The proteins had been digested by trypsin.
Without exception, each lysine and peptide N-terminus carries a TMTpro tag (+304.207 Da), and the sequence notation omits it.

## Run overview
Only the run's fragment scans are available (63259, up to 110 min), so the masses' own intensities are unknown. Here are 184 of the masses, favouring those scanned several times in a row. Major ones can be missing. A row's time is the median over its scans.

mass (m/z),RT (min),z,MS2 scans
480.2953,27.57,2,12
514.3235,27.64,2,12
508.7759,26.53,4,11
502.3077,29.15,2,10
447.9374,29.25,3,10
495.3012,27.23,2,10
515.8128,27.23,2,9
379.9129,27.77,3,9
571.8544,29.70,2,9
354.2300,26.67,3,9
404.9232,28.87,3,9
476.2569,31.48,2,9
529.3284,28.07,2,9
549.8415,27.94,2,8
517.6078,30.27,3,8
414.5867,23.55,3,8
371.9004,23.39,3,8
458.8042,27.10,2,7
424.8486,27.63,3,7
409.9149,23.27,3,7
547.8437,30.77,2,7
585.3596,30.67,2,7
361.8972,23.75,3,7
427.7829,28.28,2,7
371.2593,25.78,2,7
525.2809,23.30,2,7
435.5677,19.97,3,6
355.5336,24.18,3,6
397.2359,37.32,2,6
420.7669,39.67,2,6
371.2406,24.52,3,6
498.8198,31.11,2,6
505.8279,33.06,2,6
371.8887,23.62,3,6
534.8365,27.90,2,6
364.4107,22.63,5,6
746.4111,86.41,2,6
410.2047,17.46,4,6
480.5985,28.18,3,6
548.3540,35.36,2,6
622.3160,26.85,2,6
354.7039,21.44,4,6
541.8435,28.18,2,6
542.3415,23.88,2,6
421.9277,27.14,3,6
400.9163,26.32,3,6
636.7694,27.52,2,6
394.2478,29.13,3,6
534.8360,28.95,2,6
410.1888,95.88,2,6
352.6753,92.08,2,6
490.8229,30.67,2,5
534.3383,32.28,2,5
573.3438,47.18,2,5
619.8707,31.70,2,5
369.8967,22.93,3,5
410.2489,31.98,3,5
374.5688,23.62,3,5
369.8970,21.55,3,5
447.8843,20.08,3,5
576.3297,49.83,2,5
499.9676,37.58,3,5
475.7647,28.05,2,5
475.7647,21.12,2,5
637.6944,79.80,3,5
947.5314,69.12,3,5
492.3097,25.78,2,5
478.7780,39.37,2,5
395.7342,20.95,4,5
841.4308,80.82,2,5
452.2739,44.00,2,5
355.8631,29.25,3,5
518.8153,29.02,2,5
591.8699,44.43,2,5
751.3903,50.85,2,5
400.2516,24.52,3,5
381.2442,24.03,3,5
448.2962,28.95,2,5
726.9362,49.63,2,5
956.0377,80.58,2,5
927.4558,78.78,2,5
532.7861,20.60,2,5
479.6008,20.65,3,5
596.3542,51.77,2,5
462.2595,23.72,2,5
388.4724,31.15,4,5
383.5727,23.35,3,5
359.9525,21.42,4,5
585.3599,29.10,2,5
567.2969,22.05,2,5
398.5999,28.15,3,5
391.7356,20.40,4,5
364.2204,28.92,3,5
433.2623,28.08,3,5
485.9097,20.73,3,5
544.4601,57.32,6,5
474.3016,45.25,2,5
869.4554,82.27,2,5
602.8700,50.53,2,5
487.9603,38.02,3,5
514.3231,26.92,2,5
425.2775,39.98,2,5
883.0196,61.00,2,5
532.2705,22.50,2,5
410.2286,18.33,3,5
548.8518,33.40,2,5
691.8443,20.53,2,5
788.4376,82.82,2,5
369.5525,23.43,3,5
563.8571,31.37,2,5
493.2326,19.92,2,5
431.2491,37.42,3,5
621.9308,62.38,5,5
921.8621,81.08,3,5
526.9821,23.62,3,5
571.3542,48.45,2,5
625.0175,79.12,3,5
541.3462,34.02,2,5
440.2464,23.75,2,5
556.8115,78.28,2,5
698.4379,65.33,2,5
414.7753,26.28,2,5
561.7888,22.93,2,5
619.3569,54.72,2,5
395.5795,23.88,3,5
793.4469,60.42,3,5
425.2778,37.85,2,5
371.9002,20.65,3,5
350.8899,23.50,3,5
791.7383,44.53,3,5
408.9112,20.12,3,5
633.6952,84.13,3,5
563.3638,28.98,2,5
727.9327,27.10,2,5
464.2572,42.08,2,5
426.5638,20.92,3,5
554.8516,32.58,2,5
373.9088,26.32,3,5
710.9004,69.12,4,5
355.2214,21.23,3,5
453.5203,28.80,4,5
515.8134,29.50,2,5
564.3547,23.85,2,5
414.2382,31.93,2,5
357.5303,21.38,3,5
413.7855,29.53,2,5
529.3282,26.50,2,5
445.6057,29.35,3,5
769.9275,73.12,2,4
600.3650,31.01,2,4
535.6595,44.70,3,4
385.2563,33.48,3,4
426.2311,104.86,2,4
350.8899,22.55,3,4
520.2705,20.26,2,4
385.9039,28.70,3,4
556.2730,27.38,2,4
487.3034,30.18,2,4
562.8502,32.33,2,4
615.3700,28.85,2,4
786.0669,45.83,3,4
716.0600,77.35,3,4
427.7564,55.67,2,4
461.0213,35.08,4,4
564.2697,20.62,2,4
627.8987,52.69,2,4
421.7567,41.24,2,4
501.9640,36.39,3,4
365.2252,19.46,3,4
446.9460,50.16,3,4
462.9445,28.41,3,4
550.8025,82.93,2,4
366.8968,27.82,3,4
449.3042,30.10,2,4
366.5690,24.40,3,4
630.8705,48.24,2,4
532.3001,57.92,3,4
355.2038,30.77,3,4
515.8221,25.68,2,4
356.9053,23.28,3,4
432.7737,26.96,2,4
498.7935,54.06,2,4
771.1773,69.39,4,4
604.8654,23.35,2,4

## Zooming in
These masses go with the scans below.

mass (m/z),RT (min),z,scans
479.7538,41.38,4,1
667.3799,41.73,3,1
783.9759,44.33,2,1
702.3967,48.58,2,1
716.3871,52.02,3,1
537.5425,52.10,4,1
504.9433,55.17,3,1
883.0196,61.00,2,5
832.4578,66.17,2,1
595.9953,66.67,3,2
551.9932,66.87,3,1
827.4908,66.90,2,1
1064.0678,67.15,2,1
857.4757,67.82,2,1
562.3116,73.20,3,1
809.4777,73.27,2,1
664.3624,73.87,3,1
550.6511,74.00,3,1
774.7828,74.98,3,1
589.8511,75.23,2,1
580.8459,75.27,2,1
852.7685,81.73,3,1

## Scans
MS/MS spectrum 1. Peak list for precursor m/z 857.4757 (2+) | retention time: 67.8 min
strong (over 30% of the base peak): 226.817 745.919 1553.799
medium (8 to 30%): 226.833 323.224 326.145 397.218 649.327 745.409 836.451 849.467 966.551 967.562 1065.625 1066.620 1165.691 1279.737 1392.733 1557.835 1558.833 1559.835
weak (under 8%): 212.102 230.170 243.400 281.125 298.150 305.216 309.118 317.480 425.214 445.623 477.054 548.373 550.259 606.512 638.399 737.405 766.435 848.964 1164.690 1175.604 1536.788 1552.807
Match: none found

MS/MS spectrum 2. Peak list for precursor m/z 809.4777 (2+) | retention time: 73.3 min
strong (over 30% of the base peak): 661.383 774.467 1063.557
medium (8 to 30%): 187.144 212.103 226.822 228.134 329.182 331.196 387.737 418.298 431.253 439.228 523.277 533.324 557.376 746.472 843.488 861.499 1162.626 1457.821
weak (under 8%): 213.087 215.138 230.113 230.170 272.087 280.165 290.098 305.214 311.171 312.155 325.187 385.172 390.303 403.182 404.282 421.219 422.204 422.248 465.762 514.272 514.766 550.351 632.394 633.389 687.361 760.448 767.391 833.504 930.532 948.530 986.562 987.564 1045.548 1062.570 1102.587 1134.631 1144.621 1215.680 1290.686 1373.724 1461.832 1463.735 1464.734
Match: VLDQVSN[Deamidated]GVLIR
Probability correct: 25%
Other possibilities: none
Ion assignments:
* 305.214 = intact tag
* 404.282 = b1
* 557.376 = y5
* 632.394 = b3
* 760.448 = b4
* 986.562 = y9
* 987.564 = y9+i

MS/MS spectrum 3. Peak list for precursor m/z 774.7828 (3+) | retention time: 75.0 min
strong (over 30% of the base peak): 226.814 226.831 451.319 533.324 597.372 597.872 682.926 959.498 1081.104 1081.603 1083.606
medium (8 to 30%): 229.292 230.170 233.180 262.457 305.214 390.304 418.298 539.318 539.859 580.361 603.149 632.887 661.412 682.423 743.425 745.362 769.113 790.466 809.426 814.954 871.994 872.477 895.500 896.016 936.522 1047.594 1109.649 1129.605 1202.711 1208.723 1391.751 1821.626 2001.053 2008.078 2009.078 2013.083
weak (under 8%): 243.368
Match: IDLKDAVSEYEK
Probability correct: 99%
Other possibilities: none
Ion assignments:
* 305.214 = intact tag
* 390.304 = a1
* 418.298 = b1
* 451.319 = y1
* 533.324 = b2
* 539.859 = b4²⁺
* 580.361 = y2
* 597.372 = b5²⁺
* 597.872 = b5²⁺+i
* 632.887 = b6²⁺
* 682.423 = b7²⁺
* 682.926 = b7²⁺+i
* 743.425 = y3
* 769.113 = precursor-NH3³⁺
* 790.466 = b9²⁺
* 871.994 = b10²⁺
* 936.522 = b11²⁺
* 959.498 = y5
* 1129.605 = y7

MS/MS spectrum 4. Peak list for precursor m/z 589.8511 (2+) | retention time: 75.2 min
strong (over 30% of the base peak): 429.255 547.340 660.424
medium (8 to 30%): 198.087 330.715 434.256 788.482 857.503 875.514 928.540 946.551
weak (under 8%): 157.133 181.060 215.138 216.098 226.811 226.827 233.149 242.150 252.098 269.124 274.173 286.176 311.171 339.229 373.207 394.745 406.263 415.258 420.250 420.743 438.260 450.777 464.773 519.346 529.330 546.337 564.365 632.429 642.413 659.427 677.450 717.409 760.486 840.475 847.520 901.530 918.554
Match: ELLQSALT
Probability correct: 99%
Other possibilities: none
Ion assignments:
* 198.087 = internal QS-H2O
* 215.138 = y2-H2O
* 216.098 = internal QS
* 233.149 = y2
* 242.150 = internal LQ
* 286.176 = y3-H2O
* 373.207 = y4-H2O
* 406.263 = a1
* 434.256 = b1
* 519.346 = a2
* 529.330 = b2-H2O
* 547.340 = b2
* 632.429 = a3
* 642.413 = b3-H2O
* 660.424 = b3
* 760.486 = a4
* 788.482 = b4
* 847.520 = a5
* 857.503 = b5-H2O
* 875.514 = b5
* 918.554 = a6
* 928.540 = b6-H2O
* 946.551 = b6

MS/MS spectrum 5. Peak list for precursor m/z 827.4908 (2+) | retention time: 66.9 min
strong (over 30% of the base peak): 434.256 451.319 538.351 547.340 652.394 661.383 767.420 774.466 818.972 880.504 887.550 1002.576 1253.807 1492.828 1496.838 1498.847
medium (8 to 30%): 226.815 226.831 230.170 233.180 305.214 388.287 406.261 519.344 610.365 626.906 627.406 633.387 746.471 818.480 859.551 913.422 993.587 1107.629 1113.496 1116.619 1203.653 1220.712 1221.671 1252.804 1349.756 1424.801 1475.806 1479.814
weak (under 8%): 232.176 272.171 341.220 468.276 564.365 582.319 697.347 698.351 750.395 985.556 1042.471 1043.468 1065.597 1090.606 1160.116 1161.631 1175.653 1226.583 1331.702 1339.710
Match: ELNLIDNSK
Probability correct: 90%
Other possibilities: none
Ion assignments:
* 305.214 = intact tag
* 341.220 = internal LNL
* 406.261 = a1
* 434.256 = b1
* 451.319 = y1
* 519.344 = a2
* 538.351 = y2
* 547.340 = b2
* 633.387 = a3
* 652.394 = y3
* 661.383 = b3
* 746.471 = a4
* 750.395 = y4-NH3
* 767.420 = y4
* 774.466 = b4
* 818.480 = precursor-H2O²⁺
* 818.972 = precursor-NH3²⁺
* 859.551 = a5
* 880.504 = y5
* 887.550 = b5
* 985.556 = b6-NH3
* 993.587 = y6
* 1002.576 = b6
* 1090.606 = y7-NH3
* 1107.629 = y7
* 1116.619 = b7
* 1175.653 = a8
* 1203.653 = b8
* 1220.712 = y8

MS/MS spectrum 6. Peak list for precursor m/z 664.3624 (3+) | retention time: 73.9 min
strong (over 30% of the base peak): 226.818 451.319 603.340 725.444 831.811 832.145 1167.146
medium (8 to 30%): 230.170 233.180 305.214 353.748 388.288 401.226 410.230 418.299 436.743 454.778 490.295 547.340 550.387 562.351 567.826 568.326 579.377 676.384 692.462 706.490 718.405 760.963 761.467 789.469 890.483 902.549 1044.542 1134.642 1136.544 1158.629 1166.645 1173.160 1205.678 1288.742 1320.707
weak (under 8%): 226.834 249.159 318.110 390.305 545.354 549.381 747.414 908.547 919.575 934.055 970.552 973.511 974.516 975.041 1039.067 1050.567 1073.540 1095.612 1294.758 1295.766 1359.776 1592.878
Match: GQIDTAMDYLQK
Probability correct: 99%
Other possibilities: none
Ion assignments:
* 305.214 = intact tag
* 451.319 = y1
* 490.295 = b2
* 562.351 = y2-NH3
* 579.377 = y2
* 692.462 = y3
* 718.405 = b4
* 890.483 = b6
* 970.552 = y5
Likely interfering peptide: LEEILKDAPESDKVR (4+), giving b2 547.340, b3 676.384, y3 706.490, b4 789.469, b5 902.549, y5 908.547, y7 1134.642, y8 1205.678, y9 1320.707

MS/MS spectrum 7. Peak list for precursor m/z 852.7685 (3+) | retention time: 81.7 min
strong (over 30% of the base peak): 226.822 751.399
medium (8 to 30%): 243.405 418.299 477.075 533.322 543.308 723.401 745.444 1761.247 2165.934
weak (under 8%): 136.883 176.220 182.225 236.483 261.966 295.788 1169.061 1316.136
Match: no confident match

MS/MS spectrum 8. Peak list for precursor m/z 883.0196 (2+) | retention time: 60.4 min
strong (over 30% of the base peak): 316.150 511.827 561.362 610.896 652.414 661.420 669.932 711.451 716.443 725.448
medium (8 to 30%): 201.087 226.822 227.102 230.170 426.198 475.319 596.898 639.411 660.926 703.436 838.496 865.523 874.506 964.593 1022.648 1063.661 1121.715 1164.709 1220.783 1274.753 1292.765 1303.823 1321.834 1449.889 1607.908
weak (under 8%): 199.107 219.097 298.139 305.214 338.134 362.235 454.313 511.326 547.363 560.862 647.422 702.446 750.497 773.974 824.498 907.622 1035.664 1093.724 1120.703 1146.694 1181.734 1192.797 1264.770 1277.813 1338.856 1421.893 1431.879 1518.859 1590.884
Match: GIKDVVTQPQ[Deamidated]A
Probability correct: 99%
Other possibilities: none
Ion assignments:
* 199.107 = internal PQ[Deamidated]-CO
* 201.087 = y2-H2O
* 219.097 = y2
* 227.102 = internal PQ[Deamidated]
* 298.139 = y3-H2O
* 305.214 = intact tag
* 316.150 = y3
* 362.235 = b1
* 426.198 = y4-H2O
* 475.319 = b2
* 561.362 = b5²⁺
* 610.896 = b6²⁺
* 652.414 = b7-H2O²⁺
* 661.420 = b7²⁺
* 716.443 = b8-H2O²⁺
* 725.448 = b8²⁺
* 773.974 = b9²⁺
* 838.496 = b10²⁺
* 874.506 = precursor-NH3²⁺
* 907.622 = b3
* 1022.648 = b4
* 1093.724 = a5
* 1121.715 = b5
* 1192.797 = a6
* 1220.783 = b6
* 1303.823 = b7-H2O
* 1321.834 = b7
* 1421.893 = a8
* 1431.879 = b8-H2O
* 1449.889 = b8

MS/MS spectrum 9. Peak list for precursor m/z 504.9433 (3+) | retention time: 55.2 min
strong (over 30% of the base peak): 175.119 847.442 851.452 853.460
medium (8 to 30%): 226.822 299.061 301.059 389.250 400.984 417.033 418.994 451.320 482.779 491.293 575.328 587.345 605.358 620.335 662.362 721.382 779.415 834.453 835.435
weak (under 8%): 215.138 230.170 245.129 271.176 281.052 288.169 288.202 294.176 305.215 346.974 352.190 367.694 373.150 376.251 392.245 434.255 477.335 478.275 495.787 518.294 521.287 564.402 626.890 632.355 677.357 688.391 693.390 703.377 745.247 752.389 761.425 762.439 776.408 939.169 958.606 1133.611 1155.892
Match: AGATM[Oxidation]VSPFVGR
Probability correct: 99%
Other possibilities: none
Ion assignments:
* 175.119 = y1
* 288.169 = y5²⁺
* 305.215 = intact tag
* 376.251 = b1
* 478.275 = y4
* 575.328 = y5
* 587.345 = b4-H2O
* 605.358 = b4
* 662.362 = y6
* 688.391 = b5-CH4SO
* 752.389 = b5
* 761.425 = y7
* 851.452 = b6

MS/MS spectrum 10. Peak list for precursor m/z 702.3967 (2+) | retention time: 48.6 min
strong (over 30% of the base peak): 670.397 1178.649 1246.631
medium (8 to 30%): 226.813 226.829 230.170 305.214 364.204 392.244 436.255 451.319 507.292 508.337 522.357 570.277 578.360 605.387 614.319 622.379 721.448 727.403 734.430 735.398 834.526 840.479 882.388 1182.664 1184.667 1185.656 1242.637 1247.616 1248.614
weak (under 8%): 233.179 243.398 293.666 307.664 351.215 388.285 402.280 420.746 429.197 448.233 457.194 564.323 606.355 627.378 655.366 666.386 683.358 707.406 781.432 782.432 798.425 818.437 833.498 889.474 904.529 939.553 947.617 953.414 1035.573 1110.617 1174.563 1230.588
Match: MAVEM[Oxidation]AK
Probability correct: 90%
Other possibilities: none
Ion assignments:
* 305.214 = intact tag
* 436.255 = b1
* 451.319 = y1
* 507.292 = b2
* 522.357 = y2
* 578.360 = a3
* 606.355 = b3
* 670.397 = precursor-CH4SO²⁺
* 707.406 = a4
* 734.430 = y4-CH4SO
* 735.398 = b4
* 798.425 = y4
* 818.437 = b5-CH4SO
* 833.498 = y5-CH4SO
* 889.474 = b6-CH4SO

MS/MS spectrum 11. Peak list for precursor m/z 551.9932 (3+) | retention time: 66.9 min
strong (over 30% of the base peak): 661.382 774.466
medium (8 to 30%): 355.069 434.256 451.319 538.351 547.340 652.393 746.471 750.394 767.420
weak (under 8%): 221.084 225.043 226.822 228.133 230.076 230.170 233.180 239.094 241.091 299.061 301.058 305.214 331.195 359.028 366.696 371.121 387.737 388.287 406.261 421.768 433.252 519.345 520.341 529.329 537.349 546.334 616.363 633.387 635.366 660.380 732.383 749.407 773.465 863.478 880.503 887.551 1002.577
Same neutral mass as scan 5, at another charge and at about the same time. Shared peaks include that scan's b4, b5, b6, y1, y2, y3, y4 and y5.
Match: ELNLIDNSK
Probability correct: 99%
Other possibilities: none
Ion assignments:
* 228.133 = internal LN
* 230.076 = internal DN
* 305.214 = intact tag
* 406.261 = a1
* 434.256 = b1
* 451.319 = y1
* 519.345 = a2
* 520.341 = y2-H2O
* 529.329 = b2-H2O
* 538.351 = y2
* 547.340 = b2
* 633.387 = a3
* 635.366 = y3-NH3
* 652.393 = y3
* 661.382 = b3
* 746.471 = a4
* 749.407 = y4-H2O
* 750.394 = y4-NH3
* 767.420 = y4
* 774.466 = b4
* 863.478 = y5-NH3
* 880.503 = y5
* 887.551 = b5
* 1002.577 = b6

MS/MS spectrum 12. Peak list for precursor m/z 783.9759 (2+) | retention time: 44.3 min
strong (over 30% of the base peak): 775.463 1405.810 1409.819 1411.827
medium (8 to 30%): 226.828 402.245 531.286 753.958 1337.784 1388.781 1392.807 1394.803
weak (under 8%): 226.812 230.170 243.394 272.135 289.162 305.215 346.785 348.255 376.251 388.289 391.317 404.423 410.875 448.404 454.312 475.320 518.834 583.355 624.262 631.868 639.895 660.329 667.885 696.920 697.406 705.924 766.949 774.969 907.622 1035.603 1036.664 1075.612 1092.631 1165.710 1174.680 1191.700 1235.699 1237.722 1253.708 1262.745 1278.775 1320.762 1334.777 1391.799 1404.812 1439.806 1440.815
Match: AVKEELNR
Probability correct: 99%
Other possibilities: none
Ion assignments:
* 272.135 = y2-NH3
* 289.162 = y2
* 305.215 = intact tag
* 348.255 = a1
* 376.251 = b1
* 402.245 = y3
* 475.320 = b2
* 518.834 = b4²⁺
* 531.286 = y4
* 583.355 = b5²⁺
* 639.895 = b6²⁺
* 660.329 = y5
* 696.920 = b7²⁺
* 774.969 = precursor-H2O²⁺
* 775.463 = precursor-NH3²⁺
* 907.622 = b3
* 1036.664 = b4
* 1075.612 = y6-NH3
* 1092.631 = y6
* 1165.710 = b5
* 1174.680 = y7-NH3
* 1191.700 = y7

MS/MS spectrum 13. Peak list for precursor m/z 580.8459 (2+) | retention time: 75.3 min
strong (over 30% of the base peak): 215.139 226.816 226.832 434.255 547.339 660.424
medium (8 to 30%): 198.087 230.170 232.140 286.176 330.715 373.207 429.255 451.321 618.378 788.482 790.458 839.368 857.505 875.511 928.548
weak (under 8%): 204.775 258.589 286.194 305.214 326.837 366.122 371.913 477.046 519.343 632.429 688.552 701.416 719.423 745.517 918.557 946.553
Against scan 4, this peptide measures about 18.01 Da lighter. Recurring here: scan 4's b1, b2, b3, b4, b5 and b6. Shifted by that mass: that scan's y2 to 215.139.
Match: ELLQSALT[Dehydrated]
Probability correct: 85%
Other possibilities: none
Ion assignments:
* 215.139 = y2
* 286.176 = y3
* 305.214 = intact tag
* 373.207 = y4
* 434.255 = b1
* 519.343 = a2
* 547.339 = b2
* 632.429 = a3
* 660.424 = b3
* 788.482 = b4
* 857.505 = b5-H2O
* 875.511 = b5
* 918.557 = a6
* 928.548 = b6-H2O
* 946.553 = b6

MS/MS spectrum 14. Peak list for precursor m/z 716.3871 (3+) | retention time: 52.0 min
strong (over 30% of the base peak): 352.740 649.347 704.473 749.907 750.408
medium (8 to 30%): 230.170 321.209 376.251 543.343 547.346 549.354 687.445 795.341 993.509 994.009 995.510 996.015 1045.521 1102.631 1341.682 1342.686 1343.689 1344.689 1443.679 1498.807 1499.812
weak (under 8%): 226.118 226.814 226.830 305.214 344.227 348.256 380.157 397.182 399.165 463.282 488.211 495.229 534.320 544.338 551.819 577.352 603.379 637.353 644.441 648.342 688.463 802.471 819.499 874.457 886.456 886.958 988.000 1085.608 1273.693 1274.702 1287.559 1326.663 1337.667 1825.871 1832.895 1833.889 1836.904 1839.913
Match: ASADPQGNPWDPKR
Probability correct: 99%
Other possibilities: none
Ion assignments:
* 226.118 = internal PQ
* 305.214 = intact tag
* 344.227 = y3-NH3²⁺
* 348.256 = a1
* 352.740 = y3²⁺
* 376.251 = b1
* 397.182 = internal PQGN
* 399.165 = internal PWD
* 463.282 = b2
* 534.320 = b3
* 551.819 = y6²⁺
* 637.353 = y8²⁺
* 649.347 = b4
* 687.445 = y3-NH3
* 704.473 = y3
* 749.907 = y10²⁺
* 750.408 = y10²⁺+i
* 802.471 = y4-NH3
* 819.499 = y4
* 874.457 = b6
* 886.456 = y13²⁺
* 1045.521 = b8
* 1085.608 = y6-NH3
* 1102.631 = y6
* 1273.693 = y8
* 1274.702 = y8+i
* 1443.679 = b11
* 1498.807 = y10
* 1499.812 = y10+i

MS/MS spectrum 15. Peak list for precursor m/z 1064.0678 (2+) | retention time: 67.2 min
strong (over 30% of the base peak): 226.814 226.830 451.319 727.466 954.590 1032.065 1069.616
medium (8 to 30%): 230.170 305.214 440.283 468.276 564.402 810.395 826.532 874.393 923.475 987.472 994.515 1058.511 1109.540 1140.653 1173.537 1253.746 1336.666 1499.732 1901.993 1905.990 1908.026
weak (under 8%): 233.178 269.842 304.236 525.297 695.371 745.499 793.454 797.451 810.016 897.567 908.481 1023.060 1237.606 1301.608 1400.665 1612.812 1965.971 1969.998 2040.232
Match: YGM[Oxidation]SDLAN[Deamidated]GAVYIK
Probability correct: 99%
Other possibilities: none
Ion assignments:
* 305.214 = intact tag
* 440.283 = a1
* 451.319 = y1
* 468.276 = b1
* 525.297 = b2
* 564.402 = y2
* 695.371 = b4-CH4SO
* 727.466 = y3
* 810.395 = b5-CH4SO
* 826.532 = y4
* 874.393 = b5
* 897.567 = y5
* 923.475 = b6-CH4SO
* 954.590 = y6
* 987.472 = b6
* 994.515 = b7-CH4SO
* 1032.065 = precursor-CH4SO²⁺
* 1058.511 = b7
* 1069.616 = y7
* 1109.540 = b8-CH4SO
* 1140.653 = y8
* 1173.537 = b8
* 1237.606 = b10-CH4SO
* 1253.746 = y9
* 1336.666 = b11-CH4SO
* 1400.665 = b11
* 1499.732 = b12-CH4SO
* 1612.812 = b13-CH4SO

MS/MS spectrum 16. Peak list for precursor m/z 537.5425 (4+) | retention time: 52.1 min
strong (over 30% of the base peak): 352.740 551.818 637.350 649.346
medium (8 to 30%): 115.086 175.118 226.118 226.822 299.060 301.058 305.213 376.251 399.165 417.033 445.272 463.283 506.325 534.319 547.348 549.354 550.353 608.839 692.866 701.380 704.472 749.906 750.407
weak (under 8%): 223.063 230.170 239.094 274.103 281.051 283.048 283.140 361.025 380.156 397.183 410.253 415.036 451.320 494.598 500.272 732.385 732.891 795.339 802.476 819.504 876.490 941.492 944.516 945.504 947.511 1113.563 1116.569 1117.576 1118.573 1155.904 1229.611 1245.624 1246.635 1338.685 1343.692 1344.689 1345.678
The same neutral mass as scan 14, in a different charge state and at about the same time. Shared peaks include that scan's b3, b4, y3, y3²⁺, y4, y6²⁺, y8²⁺ and y10²⁺.
Match: ASADPQGNPWDPKR
Probability correct: 99%
Other possibilities: none
Ion assignments:
* 175.118 = y1
* 226.118 = internal PQ
* 274.103 = internal SAD
* 283.140 = internal PQG
* 305.213 = intact tag
* 352.740 = y3²⁺
* 376.251 = b1
* 397.183 = internal PQGN
* 399.165 = internal PWD
* 410.253 = y4²⁺
* 445.272 = b2-H2O
* 463.283 = b2
* 500.272 = y10³⁺
* 506.325 = a3
* 534.319 = b3
* 551.818 = y6²⁺
* 608.839 = y7²⁺
* 637.350 = y8²⁺
* 649.346 = b4
* 692.866 = y9-NH3²⁺
* 701.380 = y9²⁺
* 704.472 = y3
* 749.906 = y10²⁺
* 750.407 = y10²⁺+i
* 802.476 = y4-NH3
* 819.504 = y4

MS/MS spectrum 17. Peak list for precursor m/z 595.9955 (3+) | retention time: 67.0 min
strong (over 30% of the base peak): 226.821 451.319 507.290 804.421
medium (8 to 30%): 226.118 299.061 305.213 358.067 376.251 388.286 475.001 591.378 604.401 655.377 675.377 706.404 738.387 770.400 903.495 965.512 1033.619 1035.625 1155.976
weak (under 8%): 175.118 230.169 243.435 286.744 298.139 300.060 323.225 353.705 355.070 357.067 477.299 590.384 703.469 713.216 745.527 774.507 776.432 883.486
Match: AMPAEVLDGM[Oxidation]K
Probability correct: 99%
Other possibilities: none
Ion assignments:
* 298.139 = internal PAE
* 305.213 = intact tag
* 376.251 = b1
* 451.319 = y1
* 507.290 = b2
* 591.378 = y3-CH4SO
* 655.377 = y3
* 675.377 = b4
* 706.404 = y4-CH4SO
* 770.400 = y4
* 776.432 = a5
* 804.421 = b5
* 883.486 = y5
* 903.495 = b6

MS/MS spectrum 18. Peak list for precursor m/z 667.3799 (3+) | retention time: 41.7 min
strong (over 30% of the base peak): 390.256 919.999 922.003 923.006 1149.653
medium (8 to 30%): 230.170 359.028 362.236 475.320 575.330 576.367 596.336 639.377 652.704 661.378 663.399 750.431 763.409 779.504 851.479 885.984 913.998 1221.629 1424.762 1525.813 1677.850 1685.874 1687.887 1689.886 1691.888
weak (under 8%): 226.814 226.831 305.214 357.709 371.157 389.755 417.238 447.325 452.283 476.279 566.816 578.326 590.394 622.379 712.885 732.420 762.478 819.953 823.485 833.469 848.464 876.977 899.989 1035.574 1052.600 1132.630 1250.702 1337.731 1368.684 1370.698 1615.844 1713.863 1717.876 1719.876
Match: GLTSSTPTGDATKR
Probability correct: 99%
Other possibilities: none
Ion assignments:
* 305.214 = intact tag
* 362.236 = b1
* 371.157 = internal PTGD
* 390.256 = y4²⁺
* 447.325 = a2
* 475.320 = b2
* 476.279 = y6²⁺
* 566.816 = y8-NH3²⁺
* 575.330 = y8²⁺
* 576.367 = b3
* 590.394 = y2-NH3
* 661.378 = precursor-H2O³⁺
* 663.399 = b4
* 712.885 = y11²⁺
* 732.420 = b5-H2O
* 750.431 = b5
* 762.478 = y4-NH3
* 763.409 = y12²⁺
* 779.504 = y4
* 819.953 = y13²⁺
* 823.485 = a6
* 833.469 = b6-H2O
* 851.479 = b6
* 1035.574 = y7-NH3
* 1052.600 = y7
* 1132.630 = y8-NH3
* 1149.653 = y8
* 1221.629 = b10
* 1250.702 = y9
* 1337.731 = y10
* 1424.762 = y11
* 1525.813 = y12

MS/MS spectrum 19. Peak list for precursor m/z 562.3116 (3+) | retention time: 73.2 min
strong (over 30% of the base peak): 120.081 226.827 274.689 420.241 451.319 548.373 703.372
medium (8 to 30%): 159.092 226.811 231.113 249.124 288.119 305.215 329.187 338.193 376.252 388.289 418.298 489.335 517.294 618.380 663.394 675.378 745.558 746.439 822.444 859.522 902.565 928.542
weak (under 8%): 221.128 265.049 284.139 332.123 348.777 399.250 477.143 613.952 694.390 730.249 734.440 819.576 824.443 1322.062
Match: DPWFTADPK
Probability correct: 99%
Other possibilities: none
Ion assignments:
* 120.081 = Imm-F
* 159.092 = Imm-W
* 221.128 = internal FT-CO
* 231.113 = internal FT-H2O
* 249.124 = internal FT
* 274.689 = y2²⁺
* 284.139 = internal PW
* 288.119 = internal TAD
* 305.215 = intact tag
* 420.241 = b1
* 451.319 = y1
* 517.294 = b2
* 548.373 = y2
* 663.394 = y3
* 675.378 = a3
* 703.372 = b3
* 734.440 = y4

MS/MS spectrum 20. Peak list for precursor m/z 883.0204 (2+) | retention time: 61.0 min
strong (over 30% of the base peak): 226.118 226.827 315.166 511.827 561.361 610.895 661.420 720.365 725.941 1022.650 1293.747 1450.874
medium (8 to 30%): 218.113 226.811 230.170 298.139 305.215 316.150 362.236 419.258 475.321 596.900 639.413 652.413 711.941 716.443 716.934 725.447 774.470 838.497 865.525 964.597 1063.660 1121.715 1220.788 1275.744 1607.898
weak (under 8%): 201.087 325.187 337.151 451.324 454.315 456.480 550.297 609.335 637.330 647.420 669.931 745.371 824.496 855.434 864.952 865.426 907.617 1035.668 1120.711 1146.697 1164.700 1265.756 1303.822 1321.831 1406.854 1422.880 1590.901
Same precursor as scan 8. A modification may sit on another residue here, which would move the fragments between the two sites. Recurring here: that scan's b4, b5, b5²⁺, b6, b6²⁺, b7, b7²⁺ and b10²⁺.
Match: GIKDVVTQ[Deamidated]PQA
Probability correct: 99%
Other possibilities: none
Ion assignments:
* 201.087 = y2-NH3
* 218.113 = y2
* 226.118 = internal PQ
* 298.139 = y3-NH3
* 305.215 = intact tag
* 315.166 = y3
* 362.236 = b1
* 475.321 = b2
* 561.361 = b5²⁺
* 610.895 = b6²⁺
* 652.413 = b7-H2O²⁺
* 661.420 = b7²⁺
* 716.934 = b8-H2O²⁺
* 725.941 = b8²⁺
* 774.470 = b9²⁺
* 838.497 = b10²⁺
* 907.617 = b3
* 1022.650 = b4
* 1121.715 = b5
* 1220.788 = b6
* 1303.822 = b7-H2O
* 1321.831 = b7
* 1422.880 = a8
* 1450.874 = b8

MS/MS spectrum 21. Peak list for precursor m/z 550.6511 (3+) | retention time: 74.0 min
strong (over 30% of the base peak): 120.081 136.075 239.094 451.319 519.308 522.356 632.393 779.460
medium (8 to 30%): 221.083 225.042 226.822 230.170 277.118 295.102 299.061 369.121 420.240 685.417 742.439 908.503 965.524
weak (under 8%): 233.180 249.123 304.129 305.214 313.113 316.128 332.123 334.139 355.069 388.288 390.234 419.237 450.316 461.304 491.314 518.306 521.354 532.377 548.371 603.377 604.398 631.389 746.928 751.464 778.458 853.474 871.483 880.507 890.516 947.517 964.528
Match: DVLFEGYAK
Probability correct: 99%
Other possibilities: none
Ion assignments:
* 120.081 = Imm-F
* 136.075 = Imm-Y
* 249.123 = internal FE-CO
* 277.118 = internal FE
* 305.214 = intact tag
* 316.128 = internal FEG-H2O
* 334.139 = internal FEG
* 420.240 = b1
* 451.319 = y1
* 491.314 = a2
* 519.308 = b2
* 522.356 = y2
* 604.398 = a3
* 632.393 = b3
* 685.417 = y3
* 742.439 = y4
* 751.464 = a4
* 779.460 = b4
* 853.474 = y5-H2O
* 871.483 = y5
* 880.507 = a5
* 908.503 = b5
* 947.517 = b6-H2O
* 965.524 = b6

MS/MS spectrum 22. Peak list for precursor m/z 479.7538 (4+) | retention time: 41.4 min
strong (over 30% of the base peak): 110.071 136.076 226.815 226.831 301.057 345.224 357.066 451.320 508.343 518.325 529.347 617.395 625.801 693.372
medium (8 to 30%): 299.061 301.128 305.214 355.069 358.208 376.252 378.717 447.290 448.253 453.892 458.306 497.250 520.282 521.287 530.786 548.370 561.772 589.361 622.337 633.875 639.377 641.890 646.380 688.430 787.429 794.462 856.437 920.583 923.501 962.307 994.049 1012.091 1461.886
Match: ESTAYHEAGHAIIGR
Probability correct: 99%
Other possibilities: none
Ion assignments:
* 110.071 = Imm-H
* 136.076 = Imm-Y
* 305.214 = intact tag
* 345.224 = y3
* 458.306 = y4
* 497.250 = b6²⁺
* 521.287 = b2
* 529.347 = y5
* 530.786 = y10²⁺
* 561.772 = b7²⁺
* 622.337 = b3
* 625.801 = b9²⁺
* 693.372 = b4
* 794.462 = y8
* 856.437 = b5
* 923.501 = y9

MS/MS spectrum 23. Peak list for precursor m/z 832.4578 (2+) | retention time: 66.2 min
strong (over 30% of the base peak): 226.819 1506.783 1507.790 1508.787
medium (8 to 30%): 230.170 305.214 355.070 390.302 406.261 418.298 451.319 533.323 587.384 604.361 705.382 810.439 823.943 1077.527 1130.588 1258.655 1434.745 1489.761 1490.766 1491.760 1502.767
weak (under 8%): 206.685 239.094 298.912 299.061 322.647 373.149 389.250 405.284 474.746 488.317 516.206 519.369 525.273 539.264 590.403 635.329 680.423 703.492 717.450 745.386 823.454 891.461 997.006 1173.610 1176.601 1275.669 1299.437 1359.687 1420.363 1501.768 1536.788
Match: TQGNWGEVVLTR
Probability correct: 99%
Other possibilities: none
Ion assignments:
* 305.214 = intact tag
* 389.250 = y3
* 406.261 = b1
* 488.317 = y4
* 587.384 = y5
* 705.382 = b4
* 823.454 = precursor-H2O²⁺
* 823.943 = precursor-NH3²⁺
* 891.461 = b5
* 1077.527 = b7
* 1130.588 = y10
* 1176.601 = b8
* 1258.655 = y11
* 1275.669 = b9

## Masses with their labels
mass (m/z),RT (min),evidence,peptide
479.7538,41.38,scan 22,ESTAYHEAGHAIIGR
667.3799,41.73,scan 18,GLTSSTPTGDATKR
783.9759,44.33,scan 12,AVKEELNR
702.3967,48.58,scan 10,MAVEM[Oxidation]AK
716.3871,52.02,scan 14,ASADPQGNPWDPKR
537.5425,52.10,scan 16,ASADPQGNPWDPKR
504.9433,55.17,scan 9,AGATM[Oxidation]VSPFVGR
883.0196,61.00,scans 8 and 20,GIKDVVTQ[Deamidated]PQA
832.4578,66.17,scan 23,TQGNWGEVVLTR
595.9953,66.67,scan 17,AMPAEVLDGM[Oxidation]K
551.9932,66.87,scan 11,ELNLIDNSK
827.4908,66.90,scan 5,ELNLIDNSK
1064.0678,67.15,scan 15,YGM[Oxidation]SDLAN[Deamidated]GAVYIK
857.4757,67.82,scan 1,unknown
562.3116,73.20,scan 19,DPWFTADPK
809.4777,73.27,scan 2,VLDQVSN[Deamidated]GVLIR (only a guess)
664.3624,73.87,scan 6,GQIDTAMDYLQK
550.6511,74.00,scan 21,DVLFEGYAK
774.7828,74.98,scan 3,IDLKDAVSEYEK
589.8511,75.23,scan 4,ELLQSALT
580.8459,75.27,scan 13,ELLQSALT[Dehydrated]
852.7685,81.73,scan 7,unknown